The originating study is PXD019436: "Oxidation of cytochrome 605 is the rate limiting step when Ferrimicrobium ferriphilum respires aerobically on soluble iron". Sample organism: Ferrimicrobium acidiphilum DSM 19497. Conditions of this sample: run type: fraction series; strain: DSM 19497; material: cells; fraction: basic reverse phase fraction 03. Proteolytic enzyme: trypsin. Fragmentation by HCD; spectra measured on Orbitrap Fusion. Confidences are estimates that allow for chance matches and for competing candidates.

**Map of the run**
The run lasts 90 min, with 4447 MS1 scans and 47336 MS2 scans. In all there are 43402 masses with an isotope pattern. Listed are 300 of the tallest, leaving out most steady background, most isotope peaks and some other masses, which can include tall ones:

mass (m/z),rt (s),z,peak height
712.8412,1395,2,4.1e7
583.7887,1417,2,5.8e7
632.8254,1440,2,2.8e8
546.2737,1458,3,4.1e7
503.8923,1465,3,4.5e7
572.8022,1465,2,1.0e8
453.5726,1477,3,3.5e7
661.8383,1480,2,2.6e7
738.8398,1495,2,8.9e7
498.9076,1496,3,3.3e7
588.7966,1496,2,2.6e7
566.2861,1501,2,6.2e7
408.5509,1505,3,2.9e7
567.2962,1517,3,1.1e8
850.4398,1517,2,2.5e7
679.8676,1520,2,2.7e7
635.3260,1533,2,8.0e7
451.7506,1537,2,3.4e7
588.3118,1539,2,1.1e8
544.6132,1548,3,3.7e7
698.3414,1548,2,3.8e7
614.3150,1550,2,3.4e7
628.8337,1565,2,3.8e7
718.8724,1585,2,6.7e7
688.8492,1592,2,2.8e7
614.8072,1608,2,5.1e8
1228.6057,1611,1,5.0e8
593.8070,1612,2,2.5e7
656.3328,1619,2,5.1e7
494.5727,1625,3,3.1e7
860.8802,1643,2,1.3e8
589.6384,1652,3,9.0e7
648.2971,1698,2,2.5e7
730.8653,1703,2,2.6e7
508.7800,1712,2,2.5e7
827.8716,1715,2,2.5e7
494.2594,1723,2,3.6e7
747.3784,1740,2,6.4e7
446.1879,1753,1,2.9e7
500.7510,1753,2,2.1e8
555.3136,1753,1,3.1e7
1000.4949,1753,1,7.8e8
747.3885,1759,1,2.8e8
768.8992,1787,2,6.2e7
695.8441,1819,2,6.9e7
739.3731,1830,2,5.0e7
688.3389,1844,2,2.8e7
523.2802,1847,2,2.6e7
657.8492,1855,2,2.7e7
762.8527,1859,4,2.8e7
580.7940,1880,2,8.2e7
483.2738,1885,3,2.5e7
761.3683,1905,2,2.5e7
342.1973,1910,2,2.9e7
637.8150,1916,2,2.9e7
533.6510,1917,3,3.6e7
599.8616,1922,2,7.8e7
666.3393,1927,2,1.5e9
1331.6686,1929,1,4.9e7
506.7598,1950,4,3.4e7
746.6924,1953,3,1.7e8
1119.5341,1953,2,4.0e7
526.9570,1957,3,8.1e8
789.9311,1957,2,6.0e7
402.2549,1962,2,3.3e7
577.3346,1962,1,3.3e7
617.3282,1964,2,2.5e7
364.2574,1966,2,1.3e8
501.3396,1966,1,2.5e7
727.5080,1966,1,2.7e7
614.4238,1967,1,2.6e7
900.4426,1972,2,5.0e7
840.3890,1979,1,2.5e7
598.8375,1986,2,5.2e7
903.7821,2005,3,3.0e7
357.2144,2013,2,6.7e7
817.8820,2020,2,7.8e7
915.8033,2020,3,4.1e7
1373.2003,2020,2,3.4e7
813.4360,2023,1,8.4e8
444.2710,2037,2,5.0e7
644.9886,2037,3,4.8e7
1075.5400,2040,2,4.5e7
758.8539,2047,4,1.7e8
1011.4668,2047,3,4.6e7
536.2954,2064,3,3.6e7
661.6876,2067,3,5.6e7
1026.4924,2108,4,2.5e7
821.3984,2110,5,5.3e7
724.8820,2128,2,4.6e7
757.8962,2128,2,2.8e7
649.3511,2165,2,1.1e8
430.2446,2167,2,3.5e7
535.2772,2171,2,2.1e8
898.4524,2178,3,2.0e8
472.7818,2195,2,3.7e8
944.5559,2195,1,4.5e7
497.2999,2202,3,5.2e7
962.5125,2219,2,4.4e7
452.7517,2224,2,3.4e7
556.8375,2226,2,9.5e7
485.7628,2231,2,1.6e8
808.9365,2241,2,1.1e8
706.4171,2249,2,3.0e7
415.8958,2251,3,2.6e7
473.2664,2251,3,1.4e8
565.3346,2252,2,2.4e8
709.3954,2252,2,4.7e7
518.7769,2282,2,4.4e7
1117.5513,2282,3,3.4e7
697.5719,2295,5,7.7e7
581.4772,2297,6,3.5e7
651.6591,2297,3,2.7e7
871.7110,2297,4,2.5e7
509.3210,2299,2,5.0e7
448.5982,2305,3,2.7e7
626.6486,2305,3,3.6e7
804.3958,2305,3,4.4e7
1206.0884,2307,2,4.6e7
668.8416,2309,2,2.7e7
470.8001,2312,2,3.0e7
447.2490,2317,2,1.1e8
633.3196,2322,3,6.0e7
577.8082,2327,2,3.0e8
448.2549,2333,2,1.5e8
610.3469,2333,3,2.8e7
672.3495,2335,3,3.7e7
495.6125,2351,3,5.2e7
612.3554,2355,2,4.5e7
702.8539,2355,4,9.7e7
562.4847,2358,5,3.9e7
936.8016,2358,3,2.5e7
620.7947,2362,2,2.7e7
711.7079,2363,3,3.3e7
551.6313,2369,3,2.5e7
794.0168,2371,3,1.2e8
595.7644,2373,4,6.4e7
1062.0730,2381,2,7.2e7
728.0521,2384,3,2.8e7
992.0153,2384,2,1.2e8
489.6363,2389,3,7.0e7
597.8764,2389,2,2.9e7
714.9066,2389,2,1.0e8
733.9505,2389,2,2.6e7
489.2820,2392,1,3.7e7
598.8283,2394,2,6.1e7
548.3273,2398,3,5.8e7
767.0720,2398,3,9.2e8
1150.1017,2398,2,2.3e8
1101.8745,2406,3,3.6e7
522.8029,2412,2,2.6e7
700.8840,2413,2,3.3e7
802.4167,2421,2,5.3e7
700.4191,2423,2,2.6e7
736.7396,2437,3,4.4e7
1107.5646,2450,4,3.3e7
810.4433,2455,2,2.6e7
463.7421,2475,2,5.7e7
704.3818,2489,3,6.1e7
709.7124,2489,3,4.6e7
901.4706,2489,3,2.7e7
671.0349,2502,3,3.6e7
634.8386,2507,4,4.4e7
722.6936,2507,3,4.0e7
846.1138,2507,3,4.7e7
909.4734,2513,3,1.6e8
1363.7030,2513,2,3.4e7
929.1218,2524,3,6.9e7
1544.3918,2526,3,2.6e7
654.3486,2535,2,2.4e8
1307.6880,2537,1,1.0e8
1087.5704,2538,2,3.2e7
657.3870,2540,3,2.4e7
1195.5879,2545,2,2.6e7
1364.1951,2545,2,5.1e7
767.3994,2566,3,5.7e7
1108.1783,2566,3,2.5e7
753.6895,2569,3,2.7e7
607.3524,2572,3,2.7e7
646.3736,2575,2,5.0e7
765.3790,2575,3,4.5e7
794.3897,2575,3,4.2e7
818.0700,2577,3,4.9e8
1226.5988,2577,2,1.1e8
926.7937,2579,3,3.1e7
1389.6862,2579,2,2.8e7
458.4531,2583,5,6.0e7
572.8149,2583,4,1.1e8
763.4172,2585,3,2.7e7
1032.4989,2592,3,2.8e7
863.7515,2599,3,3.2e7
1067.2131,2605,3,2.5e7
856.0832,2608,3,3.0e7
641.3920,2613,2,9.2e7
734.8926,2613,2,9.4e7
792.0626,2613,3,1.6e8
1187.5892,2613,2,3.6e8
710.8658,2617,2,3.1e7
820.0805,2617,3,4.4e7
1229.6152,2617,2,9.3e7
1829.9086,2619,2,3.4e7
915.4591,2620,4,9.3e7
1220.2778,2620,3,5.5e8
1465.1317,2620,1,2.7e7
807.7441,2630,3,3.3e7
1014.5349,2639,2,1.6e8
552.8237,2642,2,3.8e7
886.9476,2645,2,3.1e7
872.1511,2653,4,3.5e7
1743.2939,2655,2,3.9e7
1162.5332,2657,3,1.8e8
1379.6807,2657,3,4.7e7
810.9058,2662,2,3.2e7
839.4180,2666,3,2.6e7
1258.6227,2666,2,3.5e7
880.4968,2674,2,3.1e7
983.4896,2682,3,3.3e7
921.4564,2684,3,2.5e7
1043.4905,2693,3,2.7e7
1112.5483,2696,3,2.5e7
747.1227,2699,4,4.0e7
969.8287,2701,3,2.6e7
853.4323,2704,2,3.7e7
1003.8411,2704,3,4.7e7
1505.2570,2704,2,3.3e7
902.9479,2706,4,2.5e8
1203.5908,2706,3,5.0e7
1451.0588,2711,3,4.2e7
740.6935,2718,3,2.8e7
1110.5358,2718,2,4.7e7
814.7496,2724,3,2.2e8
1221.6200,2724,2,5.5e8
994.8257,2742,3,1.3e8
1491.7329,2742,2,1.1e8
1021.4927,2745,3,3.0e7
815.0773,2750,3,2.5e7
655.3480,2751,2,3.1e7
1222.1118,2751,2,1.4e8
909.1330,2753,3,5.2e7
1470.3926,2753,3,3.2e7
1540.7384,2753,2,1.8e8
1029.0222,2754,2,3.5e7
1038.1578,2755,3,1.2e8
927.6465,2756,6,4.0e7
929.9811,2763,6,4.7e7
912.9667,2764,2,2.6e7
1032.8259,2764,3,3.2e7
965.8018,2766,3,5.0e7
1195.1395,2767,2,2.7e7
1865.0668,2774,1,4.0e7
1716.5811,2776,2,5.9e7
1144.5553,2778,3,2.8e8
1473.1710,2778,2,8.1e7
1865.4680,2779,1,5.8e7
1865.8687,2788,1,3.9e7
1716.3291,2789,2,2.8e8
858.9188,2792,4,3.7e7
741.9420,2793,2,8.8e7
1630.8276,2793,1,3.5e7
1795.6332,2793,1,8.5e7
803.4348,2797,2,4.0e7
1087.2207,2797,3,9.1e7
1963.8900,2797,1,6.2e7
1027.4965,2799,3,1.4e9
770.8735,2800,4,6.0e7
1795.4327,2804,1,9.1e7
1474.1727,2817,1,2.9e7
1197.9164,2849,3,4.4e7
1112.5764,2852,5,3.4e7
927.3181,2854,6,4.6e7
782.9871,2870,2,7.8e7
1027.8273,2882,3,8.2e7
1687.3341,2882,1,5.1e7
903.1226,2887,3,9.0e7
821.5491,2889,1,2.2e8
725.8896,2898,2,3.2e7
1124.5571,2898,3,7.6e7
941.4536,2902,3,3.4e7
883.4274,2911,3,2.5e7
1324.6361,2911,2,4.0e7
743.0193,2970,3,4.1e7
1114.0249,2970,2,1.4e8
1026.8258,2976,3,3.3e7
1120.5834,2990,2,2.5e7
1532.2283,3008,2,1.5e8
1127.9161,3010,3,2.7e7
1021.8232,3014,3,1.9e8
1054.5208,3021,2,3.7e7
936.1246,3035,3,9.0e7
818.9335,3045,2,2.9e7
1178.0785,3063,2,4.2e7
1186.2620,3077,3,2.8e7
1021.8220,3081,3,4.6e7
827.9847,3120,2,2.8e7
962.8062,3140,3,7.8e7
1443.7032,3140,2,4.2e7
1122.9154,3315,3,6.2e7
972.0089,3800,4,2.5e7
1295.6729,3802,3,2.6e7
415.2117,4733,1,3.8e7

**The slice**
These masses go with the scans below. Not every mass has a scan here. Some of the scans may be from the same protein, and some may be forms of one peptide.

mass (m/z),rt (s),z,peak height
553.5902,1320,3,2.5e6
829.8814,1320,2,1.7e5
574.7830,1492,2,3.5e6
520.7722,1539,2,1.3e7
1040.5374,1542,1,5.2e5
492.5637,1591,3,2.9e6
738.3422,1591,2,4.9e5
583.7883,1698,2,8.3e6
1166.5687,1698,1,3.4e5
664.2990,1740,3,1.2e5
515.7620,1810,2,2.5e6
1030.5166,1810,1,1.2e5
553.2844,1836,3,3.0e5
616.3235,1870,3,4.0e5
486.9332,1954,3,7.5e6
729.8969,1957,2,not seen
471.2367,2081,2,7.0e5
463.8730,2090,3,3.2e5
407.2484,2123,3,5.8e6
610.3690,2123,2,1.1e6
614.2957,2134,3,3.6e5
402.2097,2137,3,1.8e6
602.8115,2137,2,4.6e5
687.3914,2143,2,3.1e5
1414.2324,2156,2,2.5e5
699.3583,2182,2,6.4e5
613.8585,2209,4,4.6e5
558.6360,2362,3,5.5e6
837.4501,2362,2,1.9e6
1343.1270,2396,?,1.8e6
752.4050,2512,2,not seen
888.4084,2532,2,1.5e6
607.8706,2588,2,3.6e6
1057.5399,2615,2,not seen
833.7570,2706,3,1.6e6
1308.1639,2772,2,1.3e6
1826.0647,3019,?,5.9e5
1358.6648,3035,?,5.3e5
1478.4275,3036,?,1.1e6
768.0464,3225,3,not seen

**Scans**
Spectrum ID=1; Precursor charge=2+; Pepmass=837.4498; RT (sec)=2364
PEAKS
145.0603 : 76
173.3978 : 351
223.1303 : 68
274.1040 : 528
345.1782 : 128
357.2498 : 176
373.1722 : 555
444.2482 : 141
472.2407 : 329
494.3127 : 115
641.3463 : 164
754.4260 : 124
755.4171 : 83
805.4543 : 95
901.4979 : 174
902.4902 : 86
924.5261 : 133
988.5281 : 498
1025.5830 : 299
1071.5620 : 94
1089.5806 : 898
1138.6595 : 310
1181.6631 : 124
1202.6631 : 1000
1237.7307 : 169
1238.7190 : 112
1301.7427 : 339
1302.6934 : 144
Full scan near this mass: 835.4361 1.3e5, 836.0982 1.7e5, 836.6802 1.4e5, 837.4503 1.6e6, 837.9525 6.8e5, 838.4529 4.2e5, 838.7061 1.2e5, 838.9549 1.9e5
Assigned peaks: 357.2498 (y3 +PLK), 494.3127 (y4 +H), 641.3463 (y5 +M[Oxidation]), 754.4260 (y6 +L), 901.4979 (y7 +F), 988.5281 (y8 +S), 1089.5806 (y9 +T), 1202.6631 (y10 +L), 1301.7427 (y11 +V), 145.0603 (b2 +SG), 274.1040 (b3 +E), 373.1722 (b4 +V), 472.2407 (b5 +V), 924.5261 (y8-CH4SO), 1025.5830 (y9-CH4SO), 1071.5620 (y9-H2O), 1138.6595 (y10-CH4SO), 1237.7307 (y11-CH4SO), 345.1782 (a4), 444.2482 (a5), 805.4543 (precursor-CH4SO++)
Possible identities:
  SGEVVLTSFLM[Oxidation]HPLK - 0.99

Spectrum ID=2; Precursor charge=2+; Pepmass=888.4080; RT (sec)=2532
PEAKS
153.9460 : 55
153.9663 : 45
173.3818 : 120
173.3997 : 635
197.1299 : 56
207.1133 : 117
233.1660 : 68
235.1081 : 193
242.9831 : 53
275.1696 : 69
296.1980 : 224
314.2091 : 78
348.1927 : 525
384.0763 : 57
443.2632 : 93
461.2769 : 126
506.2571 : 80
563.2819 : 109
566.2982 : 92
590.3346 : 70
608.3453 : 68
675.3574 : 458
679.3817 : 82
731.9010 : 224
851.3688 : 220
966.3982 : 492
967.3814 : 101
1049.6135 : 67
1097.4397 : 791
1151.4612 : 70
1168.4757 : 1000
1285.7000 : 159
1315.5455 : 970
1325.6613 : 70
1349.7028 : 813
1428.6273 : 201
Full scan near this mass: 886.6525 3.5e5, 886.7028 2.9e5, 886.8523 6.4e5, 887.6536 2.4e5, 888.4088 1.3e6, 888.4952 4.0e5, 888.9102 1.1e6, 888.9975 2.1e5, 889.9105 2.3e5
Assigned peaks: 275.1696 (y3 +GAK), 506.2571 (y6 +GSS), 563.2819 (y7 +G), 851.3688 (y9 +C[Carbamidomethyl]Q), 966.3982 (y10 +D), 1097.4397 (y11 +M), 1168.4757 (y12 +A), 1315.5455 (y13 +F), 1428.6273 (y14 +L), 235.1081 (b2 +SF), 348.1927 (b3 +L), 461.2769 (b4 +L), 608.3453 (b5 +F), 679.3817 (b6 +A), 443.2632 (b4-H2O), 590.3346 (b5-H2O), 207.1133 (a2)
Possible identities:
  SFLLFAMDC[Carbamidomethyl]QGGSSGAK - 0.99

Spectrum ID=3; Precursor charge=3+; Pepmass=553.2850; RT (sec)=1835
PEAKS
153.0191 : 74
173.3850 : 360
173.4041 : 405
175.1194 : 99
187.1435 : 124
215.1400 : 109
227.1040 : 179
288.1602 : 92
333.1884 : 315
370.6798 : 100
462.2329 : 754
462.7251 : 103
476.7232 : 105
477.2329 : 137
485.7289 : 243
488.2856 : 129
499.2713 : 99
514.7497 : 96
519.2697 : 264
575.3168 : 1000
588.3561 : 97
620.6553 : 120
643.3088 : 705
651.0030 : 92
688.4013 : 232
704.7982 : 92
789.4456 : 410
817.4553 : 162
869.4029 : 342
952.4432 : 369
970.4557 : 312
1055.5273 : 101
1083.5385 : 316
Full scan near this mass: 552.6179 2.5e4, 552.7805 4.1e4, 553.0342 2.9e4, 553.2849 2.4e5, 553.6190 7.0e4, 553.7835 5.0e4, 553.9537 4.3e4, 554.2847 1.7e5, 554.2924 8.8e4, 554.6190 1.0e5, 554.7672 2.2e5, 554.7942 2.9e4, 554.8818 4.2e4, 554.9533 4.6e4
Assigned peaks: 175.1194 (y1 +R), 333.1884 (y3 +AS), 462.2329 (y4 +E), 575.3168 (y5 +L), 288.1602 (y5++), 688.4013 (y6 +L), 789.4456 (y7 +T), 643.3088 (b5), 370.6798 (b6++ +P), 869.4029 (b7 +E), 970.4557 (b8 +T), 485.7289 (b8++), 1083.5385 (b9 +L), 499.2713 (y9-H2O++), 952.4432 (b8-H2O), 476.7232 (b8-H2O++), 187.1435 (TL-CO internal), 215.1400 (TL internal), 227.1040 (Q[Deamidated]P internal)
Possible identities:
  LRDEQ[Deamidated]PETLLEASR - 0.95

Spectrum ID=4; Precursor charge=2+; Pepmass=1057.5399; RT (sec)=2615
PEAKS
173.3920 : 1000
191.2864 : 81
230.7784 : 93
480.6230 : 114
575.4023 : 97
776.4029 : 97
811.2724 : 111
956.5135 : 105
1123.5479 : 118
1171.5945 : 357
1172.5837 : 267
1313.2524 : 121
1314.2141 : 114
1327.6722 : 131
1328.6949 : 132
Assigned peaks: 1327.6722 (y14), 1171.5945 (b12)
Possible identities:
  VMDLAASVGVPMIGLNDGAGAR - 0.60
  other - 0.40

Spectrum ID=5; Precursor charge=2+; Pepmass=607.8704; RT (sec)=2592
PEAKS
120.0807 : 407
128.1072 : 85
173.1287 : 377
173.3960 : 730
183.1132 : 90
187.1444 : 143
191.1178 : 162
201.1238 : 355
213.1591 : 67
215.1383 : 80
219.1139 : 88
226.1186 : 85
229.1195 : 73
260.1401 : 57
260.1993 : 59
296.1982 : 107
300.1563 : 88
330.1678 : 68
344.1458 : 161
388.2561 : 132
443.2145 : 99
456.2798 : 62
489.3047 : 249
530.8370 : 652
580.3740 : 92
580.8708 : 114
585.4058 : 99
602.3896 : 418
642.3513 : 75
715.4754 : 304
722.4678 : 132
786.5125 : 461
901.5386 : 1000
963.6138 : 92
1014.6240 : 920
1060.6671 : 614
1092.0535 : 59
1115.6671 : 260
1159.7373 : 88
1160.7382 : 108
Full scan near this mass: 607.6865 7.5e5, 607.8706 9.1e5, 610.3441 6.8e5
Assigned peaks: 260.1993 (y2 +IK), 388.2561 (y4 +GA), 489.3047 (y5 +T), 602.3896 (y6 +L), 715.4754 (y7 +L), 786.5125 (y8 +A), 901.5386 (y9 +N[Deamidated]), 1014.6240 (y10 +L), 1115.6671 (y11 +T), 201.1238 (b2 +VT), 183.1132 (b2-H2O), 296.1982 (b3-H2O), 173.1287 (a2), 187.1444 (TL-CO internal), 215.1383 (TL internal), 229.1195 (LN[Deamidated] internal), 300.1563 (LN[Deamidated]A internal), 330.1678 (TLN[Deamidated] internal)
Possible identities:
  VTLN[Deamidated]ALLTGAIK - 0.99

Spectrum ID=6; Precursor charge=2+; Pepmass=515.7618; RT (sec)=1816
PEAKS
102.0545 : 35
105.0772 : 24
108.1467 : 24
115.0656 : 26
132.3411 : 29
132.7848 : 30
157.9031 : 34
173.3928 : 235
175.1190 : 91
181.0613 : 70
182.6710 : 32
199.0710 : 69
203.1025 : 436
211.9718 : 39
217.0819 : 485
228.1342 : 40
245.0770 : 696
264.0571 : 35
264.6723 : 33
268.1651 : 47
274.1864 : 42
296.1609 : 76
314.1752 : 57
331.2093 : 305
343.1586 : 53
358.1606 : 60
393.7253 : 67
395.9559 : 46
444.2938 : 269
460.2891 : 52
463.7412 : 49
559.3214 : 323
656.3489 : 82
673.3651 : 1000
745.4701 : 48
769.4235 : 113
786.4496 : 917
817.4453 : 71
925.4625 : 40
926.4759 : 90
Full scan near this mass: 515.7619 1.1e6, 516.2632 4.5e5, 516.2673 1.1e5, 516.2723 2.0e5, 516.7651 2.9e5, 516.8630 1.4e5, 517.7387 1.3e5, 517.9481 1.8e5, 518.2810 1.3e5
Assigned peaks: 175.1190 (y1 +R), 274.1864 (y2 +V), 331.2093 (y3 +G), 444.2938 (y4 +L), 559.3214 (y5 +D), 673.3651 (y6 +N), 786.4496 (y7 +L), 393.7253 (y7++), 245.0770 (b2 +DE), 358.1606 (b3 +L), 769.4235 (y7-NH3), 217.0819 (a2), 228.1342 (LN internal), 343.1586 (LND internal), 102.0545 (E immonium)
Possible identities:
  DELNDLGVR - 0.99

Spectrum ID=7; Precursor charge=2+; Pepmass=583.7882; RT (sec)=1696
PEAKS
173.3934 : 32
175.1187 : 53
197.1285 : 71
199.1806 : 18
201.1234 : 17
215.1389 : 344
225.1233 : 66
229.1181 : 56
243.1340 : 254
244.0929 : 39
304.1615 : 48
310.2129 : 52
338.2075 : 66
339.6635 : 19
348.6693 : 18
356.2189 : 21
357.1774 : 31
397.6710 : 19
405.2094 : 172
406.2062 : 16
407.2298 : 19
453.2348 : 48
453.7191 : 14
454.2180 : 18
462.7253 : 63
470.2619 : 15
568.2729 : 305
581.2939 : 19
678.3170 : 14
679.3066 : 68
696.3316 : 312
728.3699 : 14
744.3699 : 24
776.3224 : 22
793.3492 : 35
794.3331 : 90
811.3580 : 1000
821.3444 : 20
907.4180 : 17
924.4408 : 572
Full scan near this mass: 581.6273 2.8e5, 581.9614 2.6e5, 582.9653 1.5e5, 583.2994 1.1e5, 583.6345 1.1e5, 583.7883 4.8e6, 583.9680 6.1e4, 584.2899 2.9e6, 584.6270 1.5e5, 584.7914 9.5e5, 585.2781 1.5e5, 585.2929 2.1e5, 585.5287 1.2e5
Assigned peaks: 175.1187 (y1 +R), 304.1615 (y2 +E), 405.2094 (y3 +T), 568.2729 (y4 +Y), 696.3316 (y5 +Q), 348.6693 (y5++), 811.3580 (y6 +D), 924.4408 (y7 +I), 462.7253 (y7++), 243.1340 (b2 +EL), 356.2189 (b3 +I), 678.3170 (y5-H2O), 679.3066 (y5-NH3), 339.6635 (y5-H2O++), 793.3492 (y6-H2O), 794.3331 (y6-NH3), 397.6710 (y6-NH3++), 907.4180 (y7-NH3), 453.7191 (y7-H2O++), 225.1233 (b2-H2O), 338.2075 (b3-H2O), 453.2348 (b4-H2O), 581.2939 (b5-H2O), 215.1389 (a2), 201.1234 (ID-CO internal), 229.1181 (ID internal), 244.0929 (DQ internal), 357.1774 (IDQ internal), 470.2619 (LIDQ internal)
Possible identities:
  ELIDQYTER - 0.99

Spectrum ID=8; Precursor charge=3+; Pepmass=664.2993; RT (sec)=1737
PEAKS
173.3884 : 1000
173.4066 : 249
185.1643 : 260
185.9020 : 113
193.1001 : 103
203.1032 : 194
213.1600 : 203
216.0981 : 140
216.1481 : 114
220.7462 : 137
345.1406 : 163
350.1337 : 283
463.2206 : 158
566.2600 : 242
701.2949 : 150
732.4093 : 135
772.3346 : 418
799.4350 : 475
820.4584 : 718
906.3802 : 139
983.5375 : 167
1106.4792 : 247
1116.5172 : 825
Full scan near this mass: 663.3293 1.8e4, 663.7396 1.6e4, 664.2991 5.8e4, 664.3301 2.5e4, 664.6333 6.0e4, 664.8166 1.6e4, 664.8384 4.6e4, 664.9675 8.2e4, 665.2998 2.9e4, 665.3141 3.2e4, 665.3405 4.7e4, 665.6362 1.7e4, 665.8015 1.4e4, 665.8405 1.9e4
Assigned peaks: 701.2949 (y5), 772.3346 (y6 +A), 566.2600 (b5), 1106.4792 (b11)
Possible identities:
  Q[Deamidated]HGEIPADGAEIAM[Oxidation]ESYR - 0.80
  other - 0.20

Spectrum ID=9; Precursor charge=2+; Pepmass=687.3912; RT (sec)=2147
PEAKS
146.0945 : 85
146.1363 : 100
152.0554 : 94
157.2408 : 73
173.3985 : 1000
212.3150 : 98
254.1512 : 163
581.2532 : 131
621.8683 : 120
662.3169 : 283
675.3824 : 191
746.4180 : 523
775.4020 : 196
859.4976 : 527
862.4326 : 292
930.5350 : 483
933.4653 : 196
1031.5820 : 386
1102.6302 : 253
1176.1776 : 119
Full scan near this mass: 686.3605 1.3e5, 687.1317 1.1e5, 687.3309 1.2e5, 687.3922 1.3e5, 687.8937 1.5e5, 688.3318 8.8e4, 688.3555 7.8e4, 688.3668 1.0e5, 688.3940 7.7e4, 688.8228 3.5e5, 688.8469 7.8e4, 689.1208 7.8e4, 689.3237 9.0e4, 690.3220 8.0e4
Assigned peaks: 675.3824 (y6), 746.4180 (y7 +A), 859.4976 (y8 +I), 930.5350 (y9 +A), 1031.5820 (y10 +T), 1102.6302 (y11 +A), 254.1512 (b3-H2O)
Possible identities:
  LSAATAIANIATTR - 0.90

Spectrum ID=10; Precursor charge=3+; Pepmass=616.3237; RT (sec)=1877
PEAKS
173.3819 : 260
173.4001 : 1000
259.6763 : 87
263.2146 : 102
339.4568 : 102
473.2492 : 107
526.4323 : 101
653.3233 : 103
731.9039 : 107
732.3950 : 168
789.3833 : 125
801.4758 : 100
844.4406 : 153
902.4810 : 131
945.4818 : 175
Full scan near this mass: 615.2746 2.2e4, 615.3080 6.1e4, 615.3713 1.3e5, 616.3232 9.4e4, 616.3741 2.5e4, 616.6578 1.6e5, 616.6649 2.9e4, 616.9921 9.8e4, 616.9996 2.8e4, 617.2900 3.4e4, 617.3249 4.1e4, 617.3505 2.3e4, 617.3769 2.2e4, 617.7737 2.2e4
Assigned peaks: 844.4406 (y8), 945.4818 (y9 +T), 473.2492 (y9++), 789.3833 (b7), 902.4810 (b8 +I)
Possible identities:
  RPYTDGVITGFGTIHGR - 0.60
  other - 0.40

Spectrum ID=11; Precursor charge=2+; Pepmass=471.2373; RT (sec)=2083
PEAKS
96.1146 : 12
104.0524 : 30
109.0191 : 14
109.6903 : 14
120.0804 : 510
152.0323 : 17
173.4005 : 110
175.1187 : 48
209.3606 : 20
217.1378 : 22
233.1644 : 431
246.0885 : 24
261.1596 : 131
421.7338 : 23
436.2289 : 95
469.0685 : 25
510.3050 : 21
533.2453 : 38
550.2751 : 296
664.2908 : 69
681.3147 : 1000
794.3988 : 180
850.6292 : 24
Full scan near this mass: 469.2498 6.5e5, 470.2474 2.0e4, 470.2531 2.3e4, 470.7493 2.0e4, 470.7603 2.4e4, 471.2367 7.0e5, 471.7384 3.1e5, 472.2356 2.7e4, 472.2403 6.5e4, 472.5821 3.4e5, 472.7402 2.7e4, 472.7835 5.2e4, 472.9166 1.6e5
Assigned peaks: 175.1187 (y1 +R), 436.2289 (y3 +FN), 550.2751 (y4 +N), 681.3147 (y5 +M), 794.3988 (y6 +L), 261.1596 (b2 +FL), 533.2453 (y4-NH3), 664.2908 (y5-NH3), 233.1644 (a2), 246.0885 (MN internal), 104.0524 (M immonium), 120.0804 (F immonium)
Possible identities:
  FLMNFNR - 0.99

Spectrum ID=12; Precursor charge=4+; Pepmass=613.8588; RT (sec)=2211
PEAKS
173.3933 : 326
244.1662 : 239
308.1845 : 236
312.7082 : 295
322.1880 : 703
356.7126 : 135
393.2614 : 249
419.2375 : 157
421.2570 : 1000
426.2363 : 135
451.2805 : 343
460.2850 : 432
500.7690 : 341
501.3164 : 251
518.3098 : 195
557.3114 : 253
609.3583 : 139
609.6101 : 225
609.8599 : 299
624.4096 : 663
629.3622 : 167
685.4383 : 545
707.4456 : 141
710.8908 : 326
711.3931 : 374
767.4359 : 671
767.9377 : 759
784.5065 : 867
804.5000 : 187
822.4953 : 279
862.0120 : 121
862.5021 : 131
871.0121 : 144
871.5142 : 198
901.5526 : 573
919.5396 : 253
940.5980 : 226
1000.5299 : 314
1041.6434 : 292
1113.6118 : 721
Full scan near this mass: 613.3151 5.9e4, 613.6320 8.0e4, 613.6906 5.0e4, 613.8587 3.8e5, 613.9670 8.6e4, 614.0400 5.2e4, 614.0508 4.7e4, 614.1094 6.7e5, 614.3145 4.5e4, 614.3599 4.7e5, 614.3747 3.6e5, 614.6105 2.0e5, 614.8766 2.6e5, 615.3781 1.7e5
Assigned peaks: 244.1662 (y2 +PK), 624.4096 (y6), 312.7082 (y6++), 460.2850 (y9++ +PPT), 871.0121 (y16++), 919.5396 (y17++ +P), 322.1880 (b3 +IAH), 421.2570 (b4 +V), 518.3098 (b5 +P), 308.1845 (b6++ +P), 356.7126 (b7++ +P), 629.3622 (b12++), 710.8908 (b13++ +Y), 767.4359 (b14++ +I), 707.4456 (y7-H2O), 804.5000 (y8-H2O), 901.5526 (y9-H2O), 451.2805 (y9-H2O++), 862.0120 (y16-H2O++), 862.5021 (y16-NH3++), 393.2614 (a4), 609.3583 (precursor-H2O++++), 609.6101 (precursor-NH3++++), 609.8599 (precursor-NH3++++ iso1), 711.3931 (b13++ iso1), 767.9377 (b14++ iso1), 871.5142 (y16++ iso1)
Possible identities:
  IAHVPPPPPTHLYIPPTPIGLPK - 0.99
Likely co-fragmented peptide: SVTGVVALGAVVR (2+, m/z 614.37): 501.3164 (y5), 685.4383 (y7), 784.5065 (y8), 940.5980 (y10), 1041.6434 (y11)

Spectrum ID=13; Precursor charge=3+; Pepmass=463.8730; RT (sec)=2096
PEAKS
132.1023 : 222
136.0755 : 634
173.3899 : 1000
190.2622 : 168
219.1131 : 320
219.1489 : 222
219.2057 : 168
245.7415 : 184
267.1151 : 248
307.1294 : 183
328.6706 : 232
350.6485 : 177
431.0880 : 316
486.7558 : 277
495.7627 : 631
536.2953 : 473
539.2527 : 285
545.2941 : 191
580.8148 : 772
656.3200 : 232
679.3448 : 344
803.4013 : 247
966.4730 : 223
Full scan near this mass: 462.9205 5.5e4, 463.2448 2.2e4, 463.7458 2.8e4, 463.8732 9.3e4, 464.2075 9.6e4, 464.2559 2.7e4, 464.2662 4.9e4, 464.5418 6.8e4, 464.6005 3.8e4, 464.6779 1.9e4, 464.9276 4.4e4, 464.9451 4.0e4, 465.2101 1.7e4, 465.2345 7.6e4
Assigned peaks: 656.3200 (y5), 328.6706 (y5++), 803.4013 (y6 +F), 966.4730 (y7 +Y), 539.2527 (y8-H2O++), 267.1151 (a2), 136.0755 (Y immonium)
Possible identities:
  YMEYFSHWAR - 0.60
  other - 0.40

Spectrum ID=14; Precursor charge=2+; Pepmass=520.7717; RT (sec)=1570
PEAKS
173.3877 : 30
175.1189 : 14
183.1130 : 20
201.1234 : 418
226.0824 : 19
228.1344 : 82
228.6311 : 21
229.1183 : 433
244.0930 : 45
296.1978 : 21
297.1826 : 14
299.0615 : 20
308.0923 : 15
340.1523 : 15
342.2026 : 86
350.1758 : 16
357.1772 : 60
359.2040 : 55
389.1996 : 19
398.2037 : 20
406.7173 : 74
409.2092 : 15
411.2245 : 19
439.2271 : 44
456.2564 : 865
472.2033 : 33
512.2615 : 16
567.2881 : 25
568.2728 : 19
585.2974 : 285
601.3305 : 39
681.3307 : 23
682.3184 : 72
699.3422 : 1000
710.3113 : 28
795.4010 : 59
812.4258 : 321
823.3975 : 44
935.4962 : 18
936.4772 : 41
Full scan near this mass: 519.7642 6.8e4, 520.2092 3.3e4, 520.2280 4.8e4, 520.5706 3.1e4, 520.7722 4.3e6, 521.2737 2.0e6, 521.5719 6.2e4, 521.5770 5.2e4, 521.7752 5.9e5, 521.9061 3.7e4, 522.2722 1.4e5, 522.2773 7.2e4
Assigned peaks: 175.1189 (y1 +R), 359.2040 (y3 +PS), 456.2564 (y4 +P), 228.6311 (y4++), 699.3422 (y6 +NE), 350.1758 (y6++), 812.4258 (y7 +I), 406.7173 (y7++), 229.1183 (b2 +DL), 342.2026 (b3 +I), 568.2728 (y5-NH3), 681.3307 (y6-H2O), 682.3184 (y6-NH3), 795.4010 (y7-NH3), 398.2037 (y7-NH3++), 201.1234 (a2), 512.2615 (precursor-NH3++), 226.0824 (NE-H2O internal), 228.1344 (IN internal), 244.0930 (NE internal), 357.1772 (INE internal)
Possible identities:
  DLINEPPSR - 0.99

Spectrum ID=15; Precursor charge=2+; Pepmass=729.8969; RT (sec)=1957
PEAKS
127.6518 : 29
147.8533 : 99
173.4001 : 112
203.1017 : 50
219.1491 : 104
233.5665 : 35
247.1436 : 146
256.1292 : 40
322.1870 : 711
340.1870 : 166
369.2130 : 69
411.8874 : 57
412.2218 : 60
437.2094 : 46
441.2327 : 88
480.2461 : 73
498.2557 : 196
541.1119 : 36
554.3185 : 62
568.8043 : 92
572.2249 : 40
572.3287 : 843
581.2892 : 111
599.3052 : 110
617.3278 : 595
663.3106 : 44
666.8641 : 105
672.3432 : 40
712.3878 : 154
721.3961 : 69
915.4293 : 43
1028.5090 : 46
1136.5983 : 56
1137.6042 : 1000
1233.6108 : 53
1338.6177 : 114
Assigned peaks: 322.1870 (y2 +FR), 437.2094 (y3 +D), 663.3106 (y5 +PE), 1137.6042 (b9), 721.3961 (precursor-NH3++)
Possible identities:
  LYHLLRPEDFR - 0.90

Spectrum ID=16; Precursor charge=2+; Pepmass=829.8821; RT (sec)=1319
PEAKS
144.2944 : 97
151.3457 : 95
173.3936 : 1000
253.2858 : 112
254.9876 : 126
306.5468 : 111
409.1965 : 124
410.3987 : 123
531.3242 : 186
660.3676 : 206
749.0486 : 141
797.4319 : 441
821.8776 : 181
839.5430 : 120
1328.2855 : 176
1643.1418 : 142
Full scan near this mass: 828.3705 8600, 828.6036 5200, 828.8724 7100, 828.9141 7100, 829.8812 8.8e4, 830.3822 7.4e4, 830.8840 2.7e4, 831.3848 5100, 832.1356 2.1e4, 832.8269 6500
Assigned peaks: 531.3242 (y5), 660.3676 (y6 +E), 797.4319 (y7 +H)
Possible identities:
  SGNSC[Carbamidomethyl]ENIHEGSVIR - 0.60
  other - 0.40

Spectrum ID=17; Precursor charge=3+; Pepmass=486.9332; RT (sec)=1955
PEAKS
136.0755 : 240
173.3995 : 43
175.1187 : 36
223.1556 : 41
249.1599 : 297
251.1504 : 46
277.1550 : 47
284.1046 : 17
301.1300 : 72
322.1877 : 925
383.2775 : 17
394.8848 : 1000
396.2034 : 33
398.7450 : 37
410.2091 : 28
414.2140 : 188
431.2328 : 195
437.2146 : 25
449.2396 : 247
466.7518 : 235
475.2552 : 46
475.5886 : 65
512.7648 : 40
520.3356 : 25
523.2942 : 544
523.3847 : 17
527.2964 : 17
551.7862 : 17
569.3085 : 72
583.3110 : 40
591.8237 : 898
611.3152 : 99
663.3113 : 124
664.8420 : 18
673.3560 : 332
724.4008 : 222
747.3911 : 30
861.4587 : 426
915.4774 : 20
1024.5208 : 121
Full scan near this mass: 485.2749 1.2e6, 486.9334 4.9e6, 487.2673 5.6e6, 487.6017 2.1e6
The same neutral mass as scan 15, in a different charge state and at about the same time. The peaks in common include scan 15's y2, y3 and y5.
Assigned peaks: 175.1187 (y1 +R), 322.1877 (y2 +F), 437.2146 (y3 +D), 663.3113 (y5 +PE), 410.2091 (y6++ +R), 466.7518 (y7++ +L), 523.2942 (y8++ +L), 591.8237 (y9++ +H), 394.8848 (y9+++), 673.3560 (y10++ +Y), 449.2396 (y10+++), 277.1550 (b2 +LY), 414.2140 (b3 +H), 527.2964 (b4 +L), 398.7450 (b6++ +LR), 569.3085 (b9++ +PED), 915.4774 (y7-NH3), 583.3110 (y9-NH3++), 664.8420 (y10-NH3++), 396.2034 (b3-H2O), 249.1599 (a2), 223.1556 (HL-CO internal), 251.1504 (HL internal), 301.1300 (YH internal), 383.2775 (LLR internal), 520.3356 (HLLR internal), 136.0755 (Y immonium)
Possible identities:
  LYHLLRPEDFR - 0.99

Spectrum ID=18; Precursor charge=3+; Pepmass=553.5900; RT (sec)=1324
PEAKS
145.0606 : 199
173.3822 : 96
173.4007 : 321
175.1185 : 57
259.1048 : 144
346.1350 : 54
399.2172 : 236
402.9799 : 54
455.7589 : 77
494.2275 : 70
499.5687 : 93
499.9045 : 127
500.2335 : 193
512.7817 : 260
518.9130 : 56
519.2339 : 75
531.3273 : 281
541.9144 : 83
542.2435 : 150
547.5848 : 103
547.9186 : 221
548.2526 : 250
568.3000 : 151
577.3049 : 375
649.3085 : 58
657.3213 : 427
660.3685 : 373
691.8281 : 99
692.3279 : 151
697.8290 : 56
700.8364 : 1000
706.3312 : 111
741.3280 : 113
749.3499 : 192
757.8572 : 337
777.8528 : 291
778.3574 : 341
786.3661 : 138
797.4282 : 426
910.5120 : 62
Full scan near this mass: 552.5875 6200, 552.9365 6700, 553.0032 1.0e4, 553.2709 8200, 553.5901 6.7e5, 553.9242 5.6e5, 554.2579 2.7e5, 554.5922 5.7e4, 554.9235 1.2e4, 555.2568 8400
Assigned peaks: 175.1185 (y1 +R), 531.3273 (y5), 660.3685 (y6 +E), 797.4282 (y7 +H), 399.2172 (y7++), 910.5120 (y8 +I), 455.7589 (y8++), 512.7817 (y9++ +N), 577.3049 (y10++ +E), 657.3213 (y11++ +C[Carbamidomethyl]), 700.8364 (y12++ +S), 757.8572 (y13++ +N), 786.3661 (y14++ +G), 145.0606 (b2 +SG), 259.1048 (b3 +N), 346.1350 (b4 +S), 568.3000 (y10-H2O++), 691.8281 (y12-H2O++), 692.3279 (y12-NH3++), 749.3499 (y13-NH3++), 777.8528 (y14-NH3++), 547.5848 (precursor-H2O+++), 547.9186 (precursor-NH3+++), 548.2526 (precursor-NH3+++ iso1), 778.3574 (y14-NH3++ iso1)
Possible identities:
  SGNSC[Carbamidomethyl]ENIHEGSVIR - 0.99

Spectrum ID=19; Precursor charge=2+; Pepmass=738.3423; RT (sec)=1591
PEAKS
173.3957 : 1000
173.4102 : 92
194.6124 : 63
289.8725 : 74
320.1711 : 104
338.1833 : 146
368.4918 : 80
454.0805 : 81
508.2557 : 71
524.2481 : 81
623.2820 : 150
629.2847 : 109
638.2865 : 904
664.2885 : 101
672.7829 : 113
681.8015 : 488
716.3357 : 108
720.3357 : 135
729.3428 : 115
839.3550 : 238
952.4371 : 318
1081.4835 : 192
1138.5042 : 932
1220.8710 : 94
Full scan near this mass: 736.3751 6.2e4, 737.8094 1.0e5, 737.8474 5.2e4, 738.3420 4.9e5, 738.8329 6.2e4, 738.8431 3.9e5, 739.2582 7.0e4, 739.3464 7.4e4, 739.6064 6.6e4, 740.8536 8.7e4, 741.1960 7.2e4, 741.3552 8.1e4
Assigned peaks: 508.2557 (y4), 623.2820 (y5 +D), 839.3550 (y7 +TD), 952.4371 (y8 +L), 1081.4835 (y9 +E), 1138.5042 (y10 +G), 638.2865 (y11++ +H), 681.8015 (y12++ +S), 338.1833 (b3 +ISH), 524.2481 (b5 +GE), 629.2847 (y11-H2O++), 320.1711 (b3-H2O), 729.3428 (precursor-H2O++)
Possible identities:
  ISHGELTDDEFGR - 0.99

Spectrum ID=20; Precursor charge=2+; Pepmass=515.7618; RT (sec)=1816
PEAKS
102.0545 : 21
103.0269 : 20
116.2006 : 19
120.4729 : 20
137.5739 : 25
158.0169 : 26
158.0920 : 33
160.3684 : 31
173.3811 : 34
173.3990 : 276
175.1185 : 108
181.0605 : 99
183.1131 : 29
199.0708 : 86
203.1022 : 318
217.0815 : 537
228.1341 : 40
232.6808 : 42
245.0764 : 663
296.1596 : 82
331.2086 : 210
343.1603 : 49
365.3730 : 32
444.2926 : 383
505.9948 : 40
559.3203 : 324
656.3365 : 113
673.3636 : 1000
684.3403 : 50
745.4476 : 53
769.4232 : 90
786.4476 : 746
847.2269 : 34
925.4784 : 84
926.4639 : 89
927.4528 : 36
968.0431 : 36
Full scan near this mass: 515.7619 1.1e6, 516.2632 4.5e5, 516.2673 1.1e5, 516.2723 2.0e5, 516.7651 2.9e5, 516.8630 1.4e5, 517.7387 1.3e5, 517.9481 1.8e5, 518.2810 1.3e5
The same precursor as scan 6 and at about the same time. Recurring here: that scan's b2, y1, y3, y4, y5, y6 and y7.
Assigned peaks: 175.1185 (y1 +R), 331.2086 (y3 +GV), 444.2926 (y4 +L), 559.3203 (y5 +D), 673.3636 (y6 +N), 786.4476 (y7 +L), 245.0764 (b2 +DE), 158.0920 (y1-NH3), 656.3365 (y6-NH3), 769.4232 (y7-NH3), 217.0815 (a2), 228.1341 (LN internal), 343.1603 (LND internal), 102.0545 (E immonium)
Possible identities:
  DELNDLGVR - 0.99

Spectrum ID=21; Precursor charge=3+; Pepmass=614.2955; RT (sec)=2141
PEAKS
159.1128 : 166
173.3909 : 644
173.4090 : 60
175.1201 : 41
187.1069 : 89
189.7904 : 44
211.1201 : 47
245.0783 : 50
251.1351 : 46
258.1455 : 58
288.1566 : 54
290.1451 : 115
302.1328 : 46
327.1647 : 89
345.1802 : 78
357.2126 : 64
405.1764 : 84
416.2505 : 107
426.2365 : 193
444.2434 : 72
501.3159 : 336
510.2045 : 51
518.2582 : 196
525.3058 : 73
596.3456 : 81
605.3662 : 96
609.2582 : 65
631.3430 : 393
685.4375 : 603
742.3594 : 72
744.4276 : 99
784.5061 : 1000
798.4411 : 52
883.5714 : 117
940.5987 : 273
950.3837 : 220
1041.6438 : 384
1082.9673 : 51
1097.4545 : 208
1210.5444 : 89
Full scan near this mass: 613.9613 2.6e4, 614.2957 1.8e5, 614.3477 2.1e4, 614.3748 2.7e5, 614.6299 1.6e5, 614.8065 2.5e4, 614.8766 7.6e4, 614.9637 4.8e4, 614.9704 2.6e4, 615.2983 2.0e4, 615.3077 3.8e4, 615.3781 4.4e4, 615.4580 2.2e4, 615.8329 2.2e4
Assigned peaks: 175.1201 (y1 +R), 290.1451 (y2 +D), 405.1764 (y3 +D), 518.2582 (y4 +L), 631.3430 (y5 +L), 744.4276 (y6 +I), 609.2582 (b5), 950.3837 (b8 +PDE), 1097.4545 (b9 +F), 1210.5444 (b10 +I)
Possible identities:
  VEHENPDEFILLDDR - 0.99

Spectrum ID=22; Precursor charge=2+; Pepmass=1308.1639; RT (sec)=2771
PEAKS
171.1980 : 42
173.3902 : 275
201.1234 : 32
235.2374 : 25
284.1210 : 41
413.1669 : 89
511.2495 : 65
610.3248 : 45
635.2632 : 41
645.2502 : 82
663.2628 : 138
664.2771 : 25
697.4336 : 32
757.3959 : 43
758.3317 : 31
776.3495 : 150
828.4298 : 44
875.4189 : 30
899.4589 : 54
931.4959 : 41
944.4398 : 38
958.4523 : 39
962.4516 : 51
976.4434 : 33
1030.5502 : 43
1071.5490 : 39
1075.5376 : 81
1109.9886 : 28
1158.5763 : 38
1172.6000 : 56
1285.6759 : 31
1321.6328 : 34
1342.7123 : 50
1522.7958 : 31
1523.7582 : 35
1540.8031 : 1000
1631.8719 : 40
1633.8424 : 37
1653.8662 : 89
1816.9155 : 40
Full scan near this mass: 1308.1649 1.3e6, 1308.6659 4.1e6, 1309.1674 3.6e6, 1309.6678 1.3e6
Assigned peaks: 511.2495 (y4), 610.3248 (y5 +V), 757.3959 (y6 +F), 828.4298 (y7 +A), 899.4589 (y8 +A), 1071.5490 (y10 +TA), 1285.6759 (y12 +LT), 1342.7123 (y13 +G), 1540.8031 (y15 +PT), 1653.8662 (y16 +I), 1816.9155 (y17 +Y), 1158.5763 (y22++), 201.1234 (b2 +SL), 962.4516 (b9), 1075.5376 (b10 +I), 1172.6000 (b11 +P), 1522.7958 (y15-H2O), 1523.7582 (y15-NH3), 944.4398 (b9-H2O), 413.1669 (PADQ[Deamidated] internal), 663.2628 (PADQ[Deamidated]SY internal)
Possible identities:
  SLVPADQ[Deamidated]SYIPTGLTTAAAFVYNSK - 0.90

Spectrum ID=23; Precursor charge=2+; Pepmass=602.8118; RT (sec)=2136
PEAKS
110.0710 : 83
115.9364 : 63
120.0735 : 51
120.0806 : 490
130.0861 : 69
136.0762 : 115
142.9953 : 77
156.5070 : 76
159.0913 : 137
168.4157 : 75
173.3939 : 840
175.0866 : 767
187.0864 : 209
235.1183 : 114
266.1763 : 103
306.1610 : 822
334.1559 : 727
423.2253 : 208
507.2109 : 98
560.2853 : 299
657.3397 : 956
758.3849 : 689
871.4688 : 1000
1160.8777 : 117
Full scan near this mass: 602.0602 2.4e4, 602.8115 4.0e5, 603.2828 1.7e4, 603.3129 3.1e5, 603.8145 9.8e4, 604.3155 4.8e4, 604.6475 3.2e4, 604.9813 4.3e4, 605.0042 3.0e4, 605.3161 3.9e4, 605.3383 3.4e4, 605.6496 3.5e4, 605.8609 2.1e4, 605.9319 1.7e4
Assigned peaks: 423.2253 (y3 +FEK), 560.2853 (y4 +H), 657.3397 (y5 +P), 758.3849 (y6 +T), 871.4688 (y7 +I), 334.1559 (b2 +FW), 130.0861 (y1-NH3), 306.1610 (a2), 235.1183 (PH internal), 110.0710 (H immonium), 120.0806 (F immonium), 159.0913 (W immonium)
Possible identities:
  FWITPHFEK - 0.99

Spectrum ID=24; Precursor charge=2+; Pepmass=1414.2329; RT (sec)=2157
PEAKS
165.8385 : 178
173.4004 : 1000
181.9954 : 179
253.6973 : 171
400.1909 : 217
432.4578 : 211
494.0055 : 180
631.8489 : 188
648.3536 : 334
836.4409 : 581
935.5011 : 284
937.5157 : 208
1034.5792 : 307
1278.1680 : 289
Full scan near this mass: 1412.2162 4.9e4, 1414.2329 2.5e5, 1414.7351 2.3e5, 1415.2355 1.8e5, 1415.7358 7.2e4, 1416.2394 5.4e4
Assigned peaks: 648.3536 (y6), 836.4409 (y8 +ST), 935.5011 (y9 +V), 1034.5792 (y10 +V)
Possible identities:
  ATTPTGINVTSNTSAYTIVVSTPTTTTK - 0.60
  other - 0.40

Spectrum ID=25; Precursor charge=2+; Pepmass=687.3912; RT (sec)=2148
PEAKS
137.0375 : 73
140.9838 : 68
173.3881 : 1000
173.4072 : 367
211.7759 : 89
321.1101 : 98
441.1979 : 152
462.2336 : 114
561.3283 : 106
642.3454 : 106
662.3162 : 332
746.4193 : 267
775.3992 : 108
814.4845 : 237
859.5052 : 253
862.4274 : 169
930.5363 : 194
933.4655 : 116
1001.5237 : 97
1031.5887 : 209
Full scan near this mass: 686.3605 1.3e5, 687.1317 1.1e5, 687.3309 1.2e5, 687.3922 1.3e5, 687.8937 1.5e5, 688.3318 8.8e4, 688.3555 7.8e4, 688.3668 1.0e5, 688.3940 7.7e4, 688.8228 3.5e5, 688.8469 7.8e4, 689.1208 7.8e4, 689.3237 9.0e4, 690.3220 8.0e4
Same precursor as scan 9 and at about the same time. The peaks in common include that scan's y7, y8, y9 and y10.
Assigned peaks: 746.4193 (y7), 859.5052 (y8 +I), 930.5363 (y9 +A), 1031.5887 (y10 +T)
Possible identities:
  LSAATAIANIATTR - 0.90

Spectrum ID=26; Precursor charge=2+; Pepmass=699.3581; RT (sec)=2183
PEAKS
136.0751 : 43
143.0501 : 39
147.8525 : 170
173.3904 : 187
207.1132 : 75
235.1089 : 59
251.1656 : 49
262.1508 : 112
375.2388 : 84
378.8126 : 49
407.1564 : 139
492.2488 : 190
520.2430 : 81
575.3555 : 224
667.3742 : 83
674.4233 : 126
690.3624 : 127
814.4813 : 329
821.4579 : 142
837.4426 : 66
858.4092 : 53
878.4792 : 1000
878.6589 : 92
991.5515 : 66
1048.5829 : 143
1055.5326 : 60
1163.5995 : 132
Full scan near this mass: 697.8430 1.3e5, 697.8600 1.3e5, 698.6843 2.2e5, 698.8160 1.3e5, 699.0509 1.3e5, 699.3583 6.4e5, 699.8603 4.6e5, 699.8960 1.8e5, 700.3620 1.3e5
Assigned peaks: 262.1508 (y2 +SR), 375.2388 (y3 +L), 575.3555 (y5 +SI), 674.4233 (y6 +V), 821.4579 (y7 +M[Oxidation]), 878.4792 (y8 +G), 991.5515 (y9 +I), 1048.5829 (y10 +G), 1163.5995 (y11 +D), 235.1089 (b2 +FS), 407.1564 (b4 +DG), 520.2430 (b5 +I), 814.4813 (y8-CH4SO), 207.1132 (a2), 492.2488 (a5), 690.3624 (precursor-H2O++)
Possible identities:
  FSDGIGM[Oxidation]VSILSR - 0.99

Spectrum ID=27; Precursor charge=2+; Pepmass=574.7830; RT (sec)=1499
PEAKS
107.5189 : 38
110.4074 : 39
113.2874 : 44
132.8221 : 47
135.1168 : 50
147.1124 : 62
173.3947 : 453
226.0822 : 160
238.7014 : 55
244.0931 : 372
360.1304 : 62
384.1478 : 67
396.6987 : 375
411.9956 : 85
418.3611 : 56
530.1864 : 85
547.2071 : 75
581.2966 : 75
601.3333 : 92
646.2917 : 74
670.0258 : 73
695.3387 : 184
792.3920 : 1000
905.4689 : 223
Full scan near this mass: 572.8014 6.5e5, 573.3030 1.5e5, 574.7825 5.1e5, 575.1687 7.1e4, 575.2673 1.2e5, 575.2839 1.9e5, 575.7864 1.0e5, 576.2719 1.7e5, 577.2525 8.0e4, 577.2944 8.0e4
Assigned peaks: 147.1124 (y1 +K), 581.2966 (y5), 695.3387 (y6 +N), 792.3920 (y7 +P), 396.6987 (y7++), 905.4689 (y8 +L), 244.0931 (b2 +EN), 226.0822 (b2-H2O)
Possible identities:
  ENLPNGDYVK - 0.99

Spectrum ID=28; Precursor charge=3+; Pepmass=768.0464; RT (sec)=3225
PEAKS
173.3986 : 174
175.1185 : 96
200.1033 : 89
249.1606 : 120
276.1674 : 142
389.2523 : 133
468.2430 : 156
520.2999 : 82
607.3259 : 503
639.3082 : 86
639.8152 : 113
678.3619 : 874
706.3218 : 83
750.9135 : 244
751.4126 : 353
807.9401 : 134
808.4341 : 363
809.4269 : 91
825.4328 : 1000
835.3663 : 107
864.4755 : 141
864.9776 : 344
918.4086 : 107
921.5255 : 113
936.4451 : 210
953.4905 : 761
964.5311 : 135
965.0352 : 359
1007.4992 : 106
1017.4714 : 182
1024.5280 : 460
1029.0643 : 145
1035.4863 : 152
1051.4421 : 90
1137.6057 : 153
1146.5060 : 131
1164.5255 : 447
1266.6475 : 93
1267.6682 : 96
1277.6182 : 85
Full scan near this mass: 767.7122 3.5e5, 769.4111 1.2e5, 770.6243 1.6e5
Assigned peaks: 175.1185 (y1 +R), 276.1674 (y2 +T), 389.2523 (y3 +I), 607.3259 (y5 +SM), 678.3619 (y6 +A), 825.4328 (y7 +F), 953.4905 (y8 +Q), 1024.5280 (y9 +A), 1137.6057 (y10 +L), 1266.6475 (y11 +E), 706.3218 (b5), 835.3663 (b6 +E), 1035.4863 (b8 +TV), 1164.5255 (b9 +E), 1277.6182 (b10 +L), 468.2430 (y8-H2O++), 1007.4992 (y9-NH3), 918.4086 (b7-H2O), 1017.4714 (b8-H2O), 1146.5060 (b9-H2O), 249.1606 (a2), 200.1033 (AQ internal)
Possible identities:
  IYQDWETVELAQFASMITR as its M+1 isotope - 0.99

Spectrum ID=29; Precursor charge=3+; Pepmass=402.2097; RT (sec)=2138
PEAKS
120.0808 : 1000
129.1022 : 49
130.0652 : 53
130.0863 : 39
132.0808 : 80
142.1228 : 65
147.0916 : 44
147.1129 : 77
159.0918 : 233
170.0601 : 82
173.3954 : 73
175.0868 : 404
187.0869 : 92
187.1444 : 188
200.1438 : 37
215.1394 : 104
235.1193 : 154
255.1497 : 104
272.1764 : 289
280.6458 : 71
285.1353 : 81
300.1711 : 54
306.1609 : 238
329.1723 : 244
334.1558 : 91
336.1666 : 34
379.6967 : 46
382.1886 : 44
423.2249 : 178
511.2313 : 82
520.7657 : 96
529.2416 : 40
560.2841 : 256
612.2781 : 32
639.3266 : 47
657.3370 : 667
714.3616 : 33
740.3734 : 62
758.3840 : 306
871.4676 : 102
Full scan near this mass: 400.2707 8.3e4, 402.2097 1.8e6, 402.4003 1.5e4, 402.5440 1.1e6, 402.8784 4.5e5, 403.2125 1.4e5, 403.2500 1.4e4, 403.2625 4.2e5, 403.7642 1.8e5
The same neutral mass as scan 23, in a different charge state and at about the same time. The peaks in common include scan 23's b2, y3, y4, y5, y6 and y7.
Assigned peaks: 147.1129 (y1 +K), 423.2249 (y3 +FE), 560.2841 (y4 +H), 280.6458 (y4++), 657.3370 (y5 +P), 329.1723 (y5++), 758.3840 (y6 +T), 379.6967 (y6++), 871.4676 (y7 +I), 334.1558 (b2 +FW), 129.1022 (y1-H2O), 130.0863 (y1-NH3), 639.3266 (y5-H2O), 740.3734 (y6-H2O), 520.7657 (y8-NH3++), 306.1609 (a2), 187.1444 (IT-CO internal), 215.1394 (IT internal), 235.1193 (PH internal), 272.1764 (WI-CO internal), 285.1353 (HF internal), 300.1711 (WI internal), 336.1666 (TPH internal), 382.1886 (PHF internal), 511.2313 (PHFE internal), 120.0808 (F immonium), 159.0918 (W immonium)
Possible identities:
  FWITPHFEK - 0.99

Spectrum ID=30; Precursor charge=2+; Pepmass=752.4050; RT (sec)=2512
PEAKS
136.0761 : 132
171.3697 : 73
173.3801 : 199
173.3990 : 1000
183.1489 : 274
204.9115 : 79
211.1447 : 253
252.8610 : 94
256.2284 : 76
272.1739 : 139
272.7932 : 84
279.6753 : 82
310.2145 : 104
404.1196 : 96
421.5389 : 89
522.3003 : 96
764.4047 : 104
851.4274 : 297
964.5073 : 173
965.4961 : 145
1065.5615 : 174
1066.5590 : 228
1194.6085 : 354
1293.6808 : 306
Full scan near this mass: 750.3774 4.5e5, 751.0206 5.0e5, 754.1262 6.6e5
Assigned peaks: 272.1739 (y2 +PR), 764.4047 (y6), 851.4274 (y7 +S), 964.5073 (y8 +I), 1065.5615 (y9 +T), 1194.6085 (y10 +E), 1293.6808 (y11 +V), 211.1447 (b2 +PL), 310.2145 (b3 +V), 522.3003 (b5-H2O), 183.1489 (a2), 136.0761 (Y immonium), 1066.5590 (y9 iso1)
Possible identities:
  PLVETISSYLEPR - 0.99

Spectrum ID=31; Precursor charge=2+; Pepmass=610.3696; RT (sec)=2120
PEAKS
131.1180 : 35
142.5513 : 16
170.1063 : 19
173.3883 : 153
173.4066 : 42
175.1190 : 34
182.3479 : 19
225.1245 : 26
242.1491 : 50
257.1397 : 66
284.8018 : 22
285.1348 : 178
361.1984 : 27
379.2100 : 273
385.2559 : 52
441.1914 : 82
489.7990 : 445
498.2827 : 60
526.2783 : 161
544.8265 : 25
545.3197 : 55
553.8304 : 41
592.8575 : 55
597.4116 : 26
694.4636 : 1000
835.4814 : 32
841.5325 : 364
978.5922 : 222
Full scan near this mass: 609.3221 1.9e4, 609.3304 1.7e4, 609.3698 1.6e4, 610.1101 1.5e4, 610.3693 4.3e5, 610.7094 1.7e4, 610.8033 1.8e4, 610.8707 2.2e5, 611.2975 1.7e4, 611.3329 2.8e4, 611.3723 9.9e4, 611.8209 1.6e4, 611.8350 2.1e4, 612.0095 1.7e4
Assigned peaks: 175.1190 (y1 +R), 385.2559 (y3 +PL), 597.4116 (y5 +VL), 694.4636 (y6 +P), 841.5325 (y7 +F), 978.5922 (y8 +H), 489.7990 (y8++), 553.8304 (y9++ +Q), 242.1491 (b2 +LQ), 379.2100 (b3 +H), 526.2783 (b4 +F), 835.4814 (b7 +PVL), 545.3197 (y9-NH3++), 225.1245 (b2-NH3), 361.1984 (b3-H2O), 498.2827 (a4), 257.1397 (HF-CO internal), 285.1348 (HF internal)
Possible identities:
  LQHFPVLPLR - 0.99

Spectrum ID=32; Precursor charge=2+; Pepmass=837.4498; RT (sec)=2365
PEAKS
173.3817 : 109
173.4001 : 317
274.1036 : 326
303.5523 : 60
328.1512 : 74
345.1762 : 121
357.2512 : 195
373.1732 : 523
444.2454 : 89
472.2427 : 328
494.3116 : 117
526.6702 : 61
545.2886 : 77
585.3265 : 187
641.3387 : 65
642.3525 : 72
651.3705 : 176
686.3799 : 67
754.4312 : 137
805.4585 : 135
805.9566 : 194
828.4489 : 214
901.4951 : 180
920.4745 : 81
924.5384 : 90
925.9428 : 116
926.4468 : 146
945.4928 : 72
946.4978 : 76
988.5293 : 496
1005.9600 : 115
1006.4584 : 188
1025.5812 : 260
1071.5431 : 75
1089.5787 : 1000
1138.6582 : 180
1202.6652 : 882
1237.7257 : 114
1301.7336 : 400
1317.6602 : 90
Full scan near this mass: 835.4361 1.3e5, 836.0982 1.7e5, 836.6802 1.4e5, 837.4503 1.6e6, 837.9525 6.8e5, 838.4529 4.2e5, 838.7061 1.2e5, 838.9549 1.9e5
The same precursor as scan 1 and at about the same time. Shared peaks include that scan's y3, y4, y6, y7, y8, y9, y10 and y11.
Assigned peaks: 357.2512 (y3 +PLK), 494.3116 (y4 +H), 754.4312 (y6 +LM[Oxidation]), 901.4951 (y7 +F), 988.5293 (y8 +S), 1089.5787 (y9 +T), 545.2886 (y9++), 1202.6652 (y10 +L), 1301.7336 (y11 +V), 651.3705 (y11++), 274.1036 (b3 +SGE), 373.1732 (b4 +V), 472.2427 (b5 +V), 585.3265 (b6 +L), 686.3799 (b7 +T), 920.4745 (b9 +SF), 1317.6602 (b12 +LM[Oxidation]H), 924.5384 (y8-CH4SO), 1025.5812 (y9-CH4SO), 345.1762 (a4), 444.2454 (a5), 805.4585 (precursor-CH4SO++), 828.4489 (precursor-H2O++), 805.9566 (precursor-CH4SO++ iso1)
Possible identities:
  SGEVVLTSFLM[Oxidation]HPLK - 0.99

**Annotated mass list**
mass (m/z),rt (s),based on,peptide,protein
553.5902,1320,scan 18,SGNSC[Carbamidomethyl]ENIHEGSVIR,Uncharacterized protein (A0A0D8FQY1)
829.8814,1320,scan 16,SGNSC[Carbamidomethyl]ENIHEGSVIR (uncertain),"Uncharacterized protein (A0A0D8FQY1), if the peptide is right"
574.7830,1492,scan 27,ENLPNGDYVK,DUF7507 domain-containing protein (A0A0D8FVB6)
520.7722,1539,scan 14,DLINEPPSR,pepA
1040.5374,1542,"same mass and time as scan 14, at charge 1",DLINEPPSR,pepA
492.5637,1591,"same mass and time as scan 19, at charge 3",ISHGELTDDEFGR,metH
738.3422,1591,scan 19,ISHGELTDDEFGR,metH
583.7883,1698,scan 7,ELIDQYTER,accD52
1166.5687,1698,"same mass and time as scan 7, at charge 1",ELIDQYTER,accD52
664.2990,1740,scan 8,Q[Deamidated]HGEIPADGAEIAM[Oxidation]ESYR (uncertain),"Baseplate J-like protein (A0A0D8FY67), if the peptide is right"
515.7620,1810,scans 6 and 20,DELNDLGVR,Isoprenyl transferase (A0A0D8FRS3)
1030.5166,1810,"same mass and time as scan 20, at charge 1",DELNDLGVR,Isoprenyl transferase (A0A0D8FRS3)
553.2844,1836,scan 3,LRDEQ[Deamidated]PETLLEASR,Spermatogenesis-associated protein 20-like TRX domain-containing protein (A0A0D8FU97)
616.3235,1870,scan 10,RPYTDGVITGFGTIHGR (uncertain),"accD52, if the peptide is right"
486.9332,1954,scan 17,LYHLLRPEDFR,tpiA
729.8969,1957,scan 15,LYHLLRPEDFR,tpiA
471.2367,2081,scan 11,FLMNFNR,Isoprenyl transferase (A0A0D8FRS3)
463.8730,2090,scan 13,YMEYFSHWAR (uncertain),"accD52, if the peptide is right"
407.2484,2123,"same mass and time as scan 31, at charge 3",LQHFPVLPLR,Baseplate J-like protein (A0A0D8FY67)
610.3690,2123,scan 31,LQHFPVLPLR,Baseplate J-like protein (A0A0D8FY67)
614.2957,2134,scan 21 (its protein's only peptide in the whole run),VEHENPDEFILLDDR,Colanic acid/biofilm transcriptional regulator (A0A0D8FVD7) (rests on one peptide)
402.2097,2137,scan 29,FWITPHFEK,Spermatogenesis-associated protein 20-like TRX domain-containing protein (A0A0D8FU97)
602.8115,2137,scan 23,FWITPHFEK,Spermatogenesis-associated protein 20-like TRX domain-containing protein (A0A0D8FU97)
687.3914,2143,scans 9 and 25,LSAATAIANIATTR,metH
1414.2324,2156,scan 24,ATTPTGINVTSNTSAYTIVVSTPTTTTK (uncertain),"DUF7507 domain-containing protein (A0A0D8FVB6), if the peptide is right"
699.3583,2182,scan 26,FSDGIGM[Oxidation]VSILSR,Uncharacterized protein (A0A0D8FQY1)
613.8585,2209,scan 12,IAHVPPPPPTHLYIPPTPIGLPK,DUF4232 domain-containing protein (A0A0D8FWI2)
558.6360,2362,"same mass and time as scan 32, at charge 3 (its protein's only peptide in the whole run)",SGEVVLTSFLM[Oxidation]HPLK,Regulator of SigK (A0A0D8FW66) (rests on one peptide)
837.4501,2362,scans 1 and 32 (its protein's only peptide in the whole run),SGEVVLTSFLM[Oxidation]HPLK,Regulator of SigK (A0A0D8FW66) (rests on one peptide)
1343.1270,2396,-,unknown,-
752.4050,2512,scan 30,PLVETISSYLEPR,Baseplate J-like protein (A0A0D8FY67)
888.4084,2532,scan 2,SFLLFAMDC[Carbamidomethyl]QGGSSGAK,DUF4232 domain-containing protein (A0A0D8FWI2)
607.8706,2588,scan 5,VTLN[Deamidated]ALLTGAIK,phnS
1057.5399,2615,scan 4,VMDLAASVGVPMIGLNDGAGAR (uncertain),"accD52, if the peptide is right"
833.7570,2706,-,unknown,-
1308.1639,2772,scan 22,SLVPADQ[Deamidated]SYIPTGLTTAAAFVYNSK,phnS
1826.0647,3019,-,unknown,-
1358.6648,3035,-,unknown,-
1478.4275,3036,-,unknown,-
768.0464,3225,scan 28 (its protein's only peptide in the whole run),IYQDWETVELAQFASMITR as its M+1 isotope,MarR family protein (A0A0D8FSY4) (rests on one peptide)

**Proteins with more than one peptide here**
- Scans 2 and 12: 2 peptides of DUF4232 domain-containing protein (FEAC_09000, A0A0D8FWI2). These scans cover residues 74-90 and 160-182 of its 361 residues.
- Scans 3, 23 and 29: 2 peptides of Spermatogenesis-associated protein 20-like TRX domain-containing protein (FEAC_24480, A0A0D8FU97). These scans cover residues 151-164 and 268-276 of its 666 residues.
- Scans 5 and 22: 2 peptides of Putative 2-aminoethylphosphonate-binding periplasmic protein (phnS, A0A0D8FUI5). These scans cover residues 130-154 and 223-234 of its 355 residues.
- Scans 6, 11 and 20: 2 peptides of Isoprenyl transferase (FEAC_22620, A0A0D8FRS3). These scans cover residues 77-83 and 91-99 of its 242 residues.
- Scans 9, 19 and 25: 2 peptides of Methionine synthase (metH, A0A0D8FYZ1). These scans cover residues 478-491 and 847-859 of its 1153 residues.
- Scans 18 and 26: 2 peptides of Uncharacterized protein (FEAC_25880, A0A0D8FQY1). These scans cover residues 366-393 of its 397 residues. Scan 16 may belong here too.
- Scans 30 and 31: 2 peptides of Baseplate J-like protein (FEAC_09190, A0A0D8FY67). These scans cover residues 316-325 and 514-526 of its 649 residues. Scan 8 may belong here too.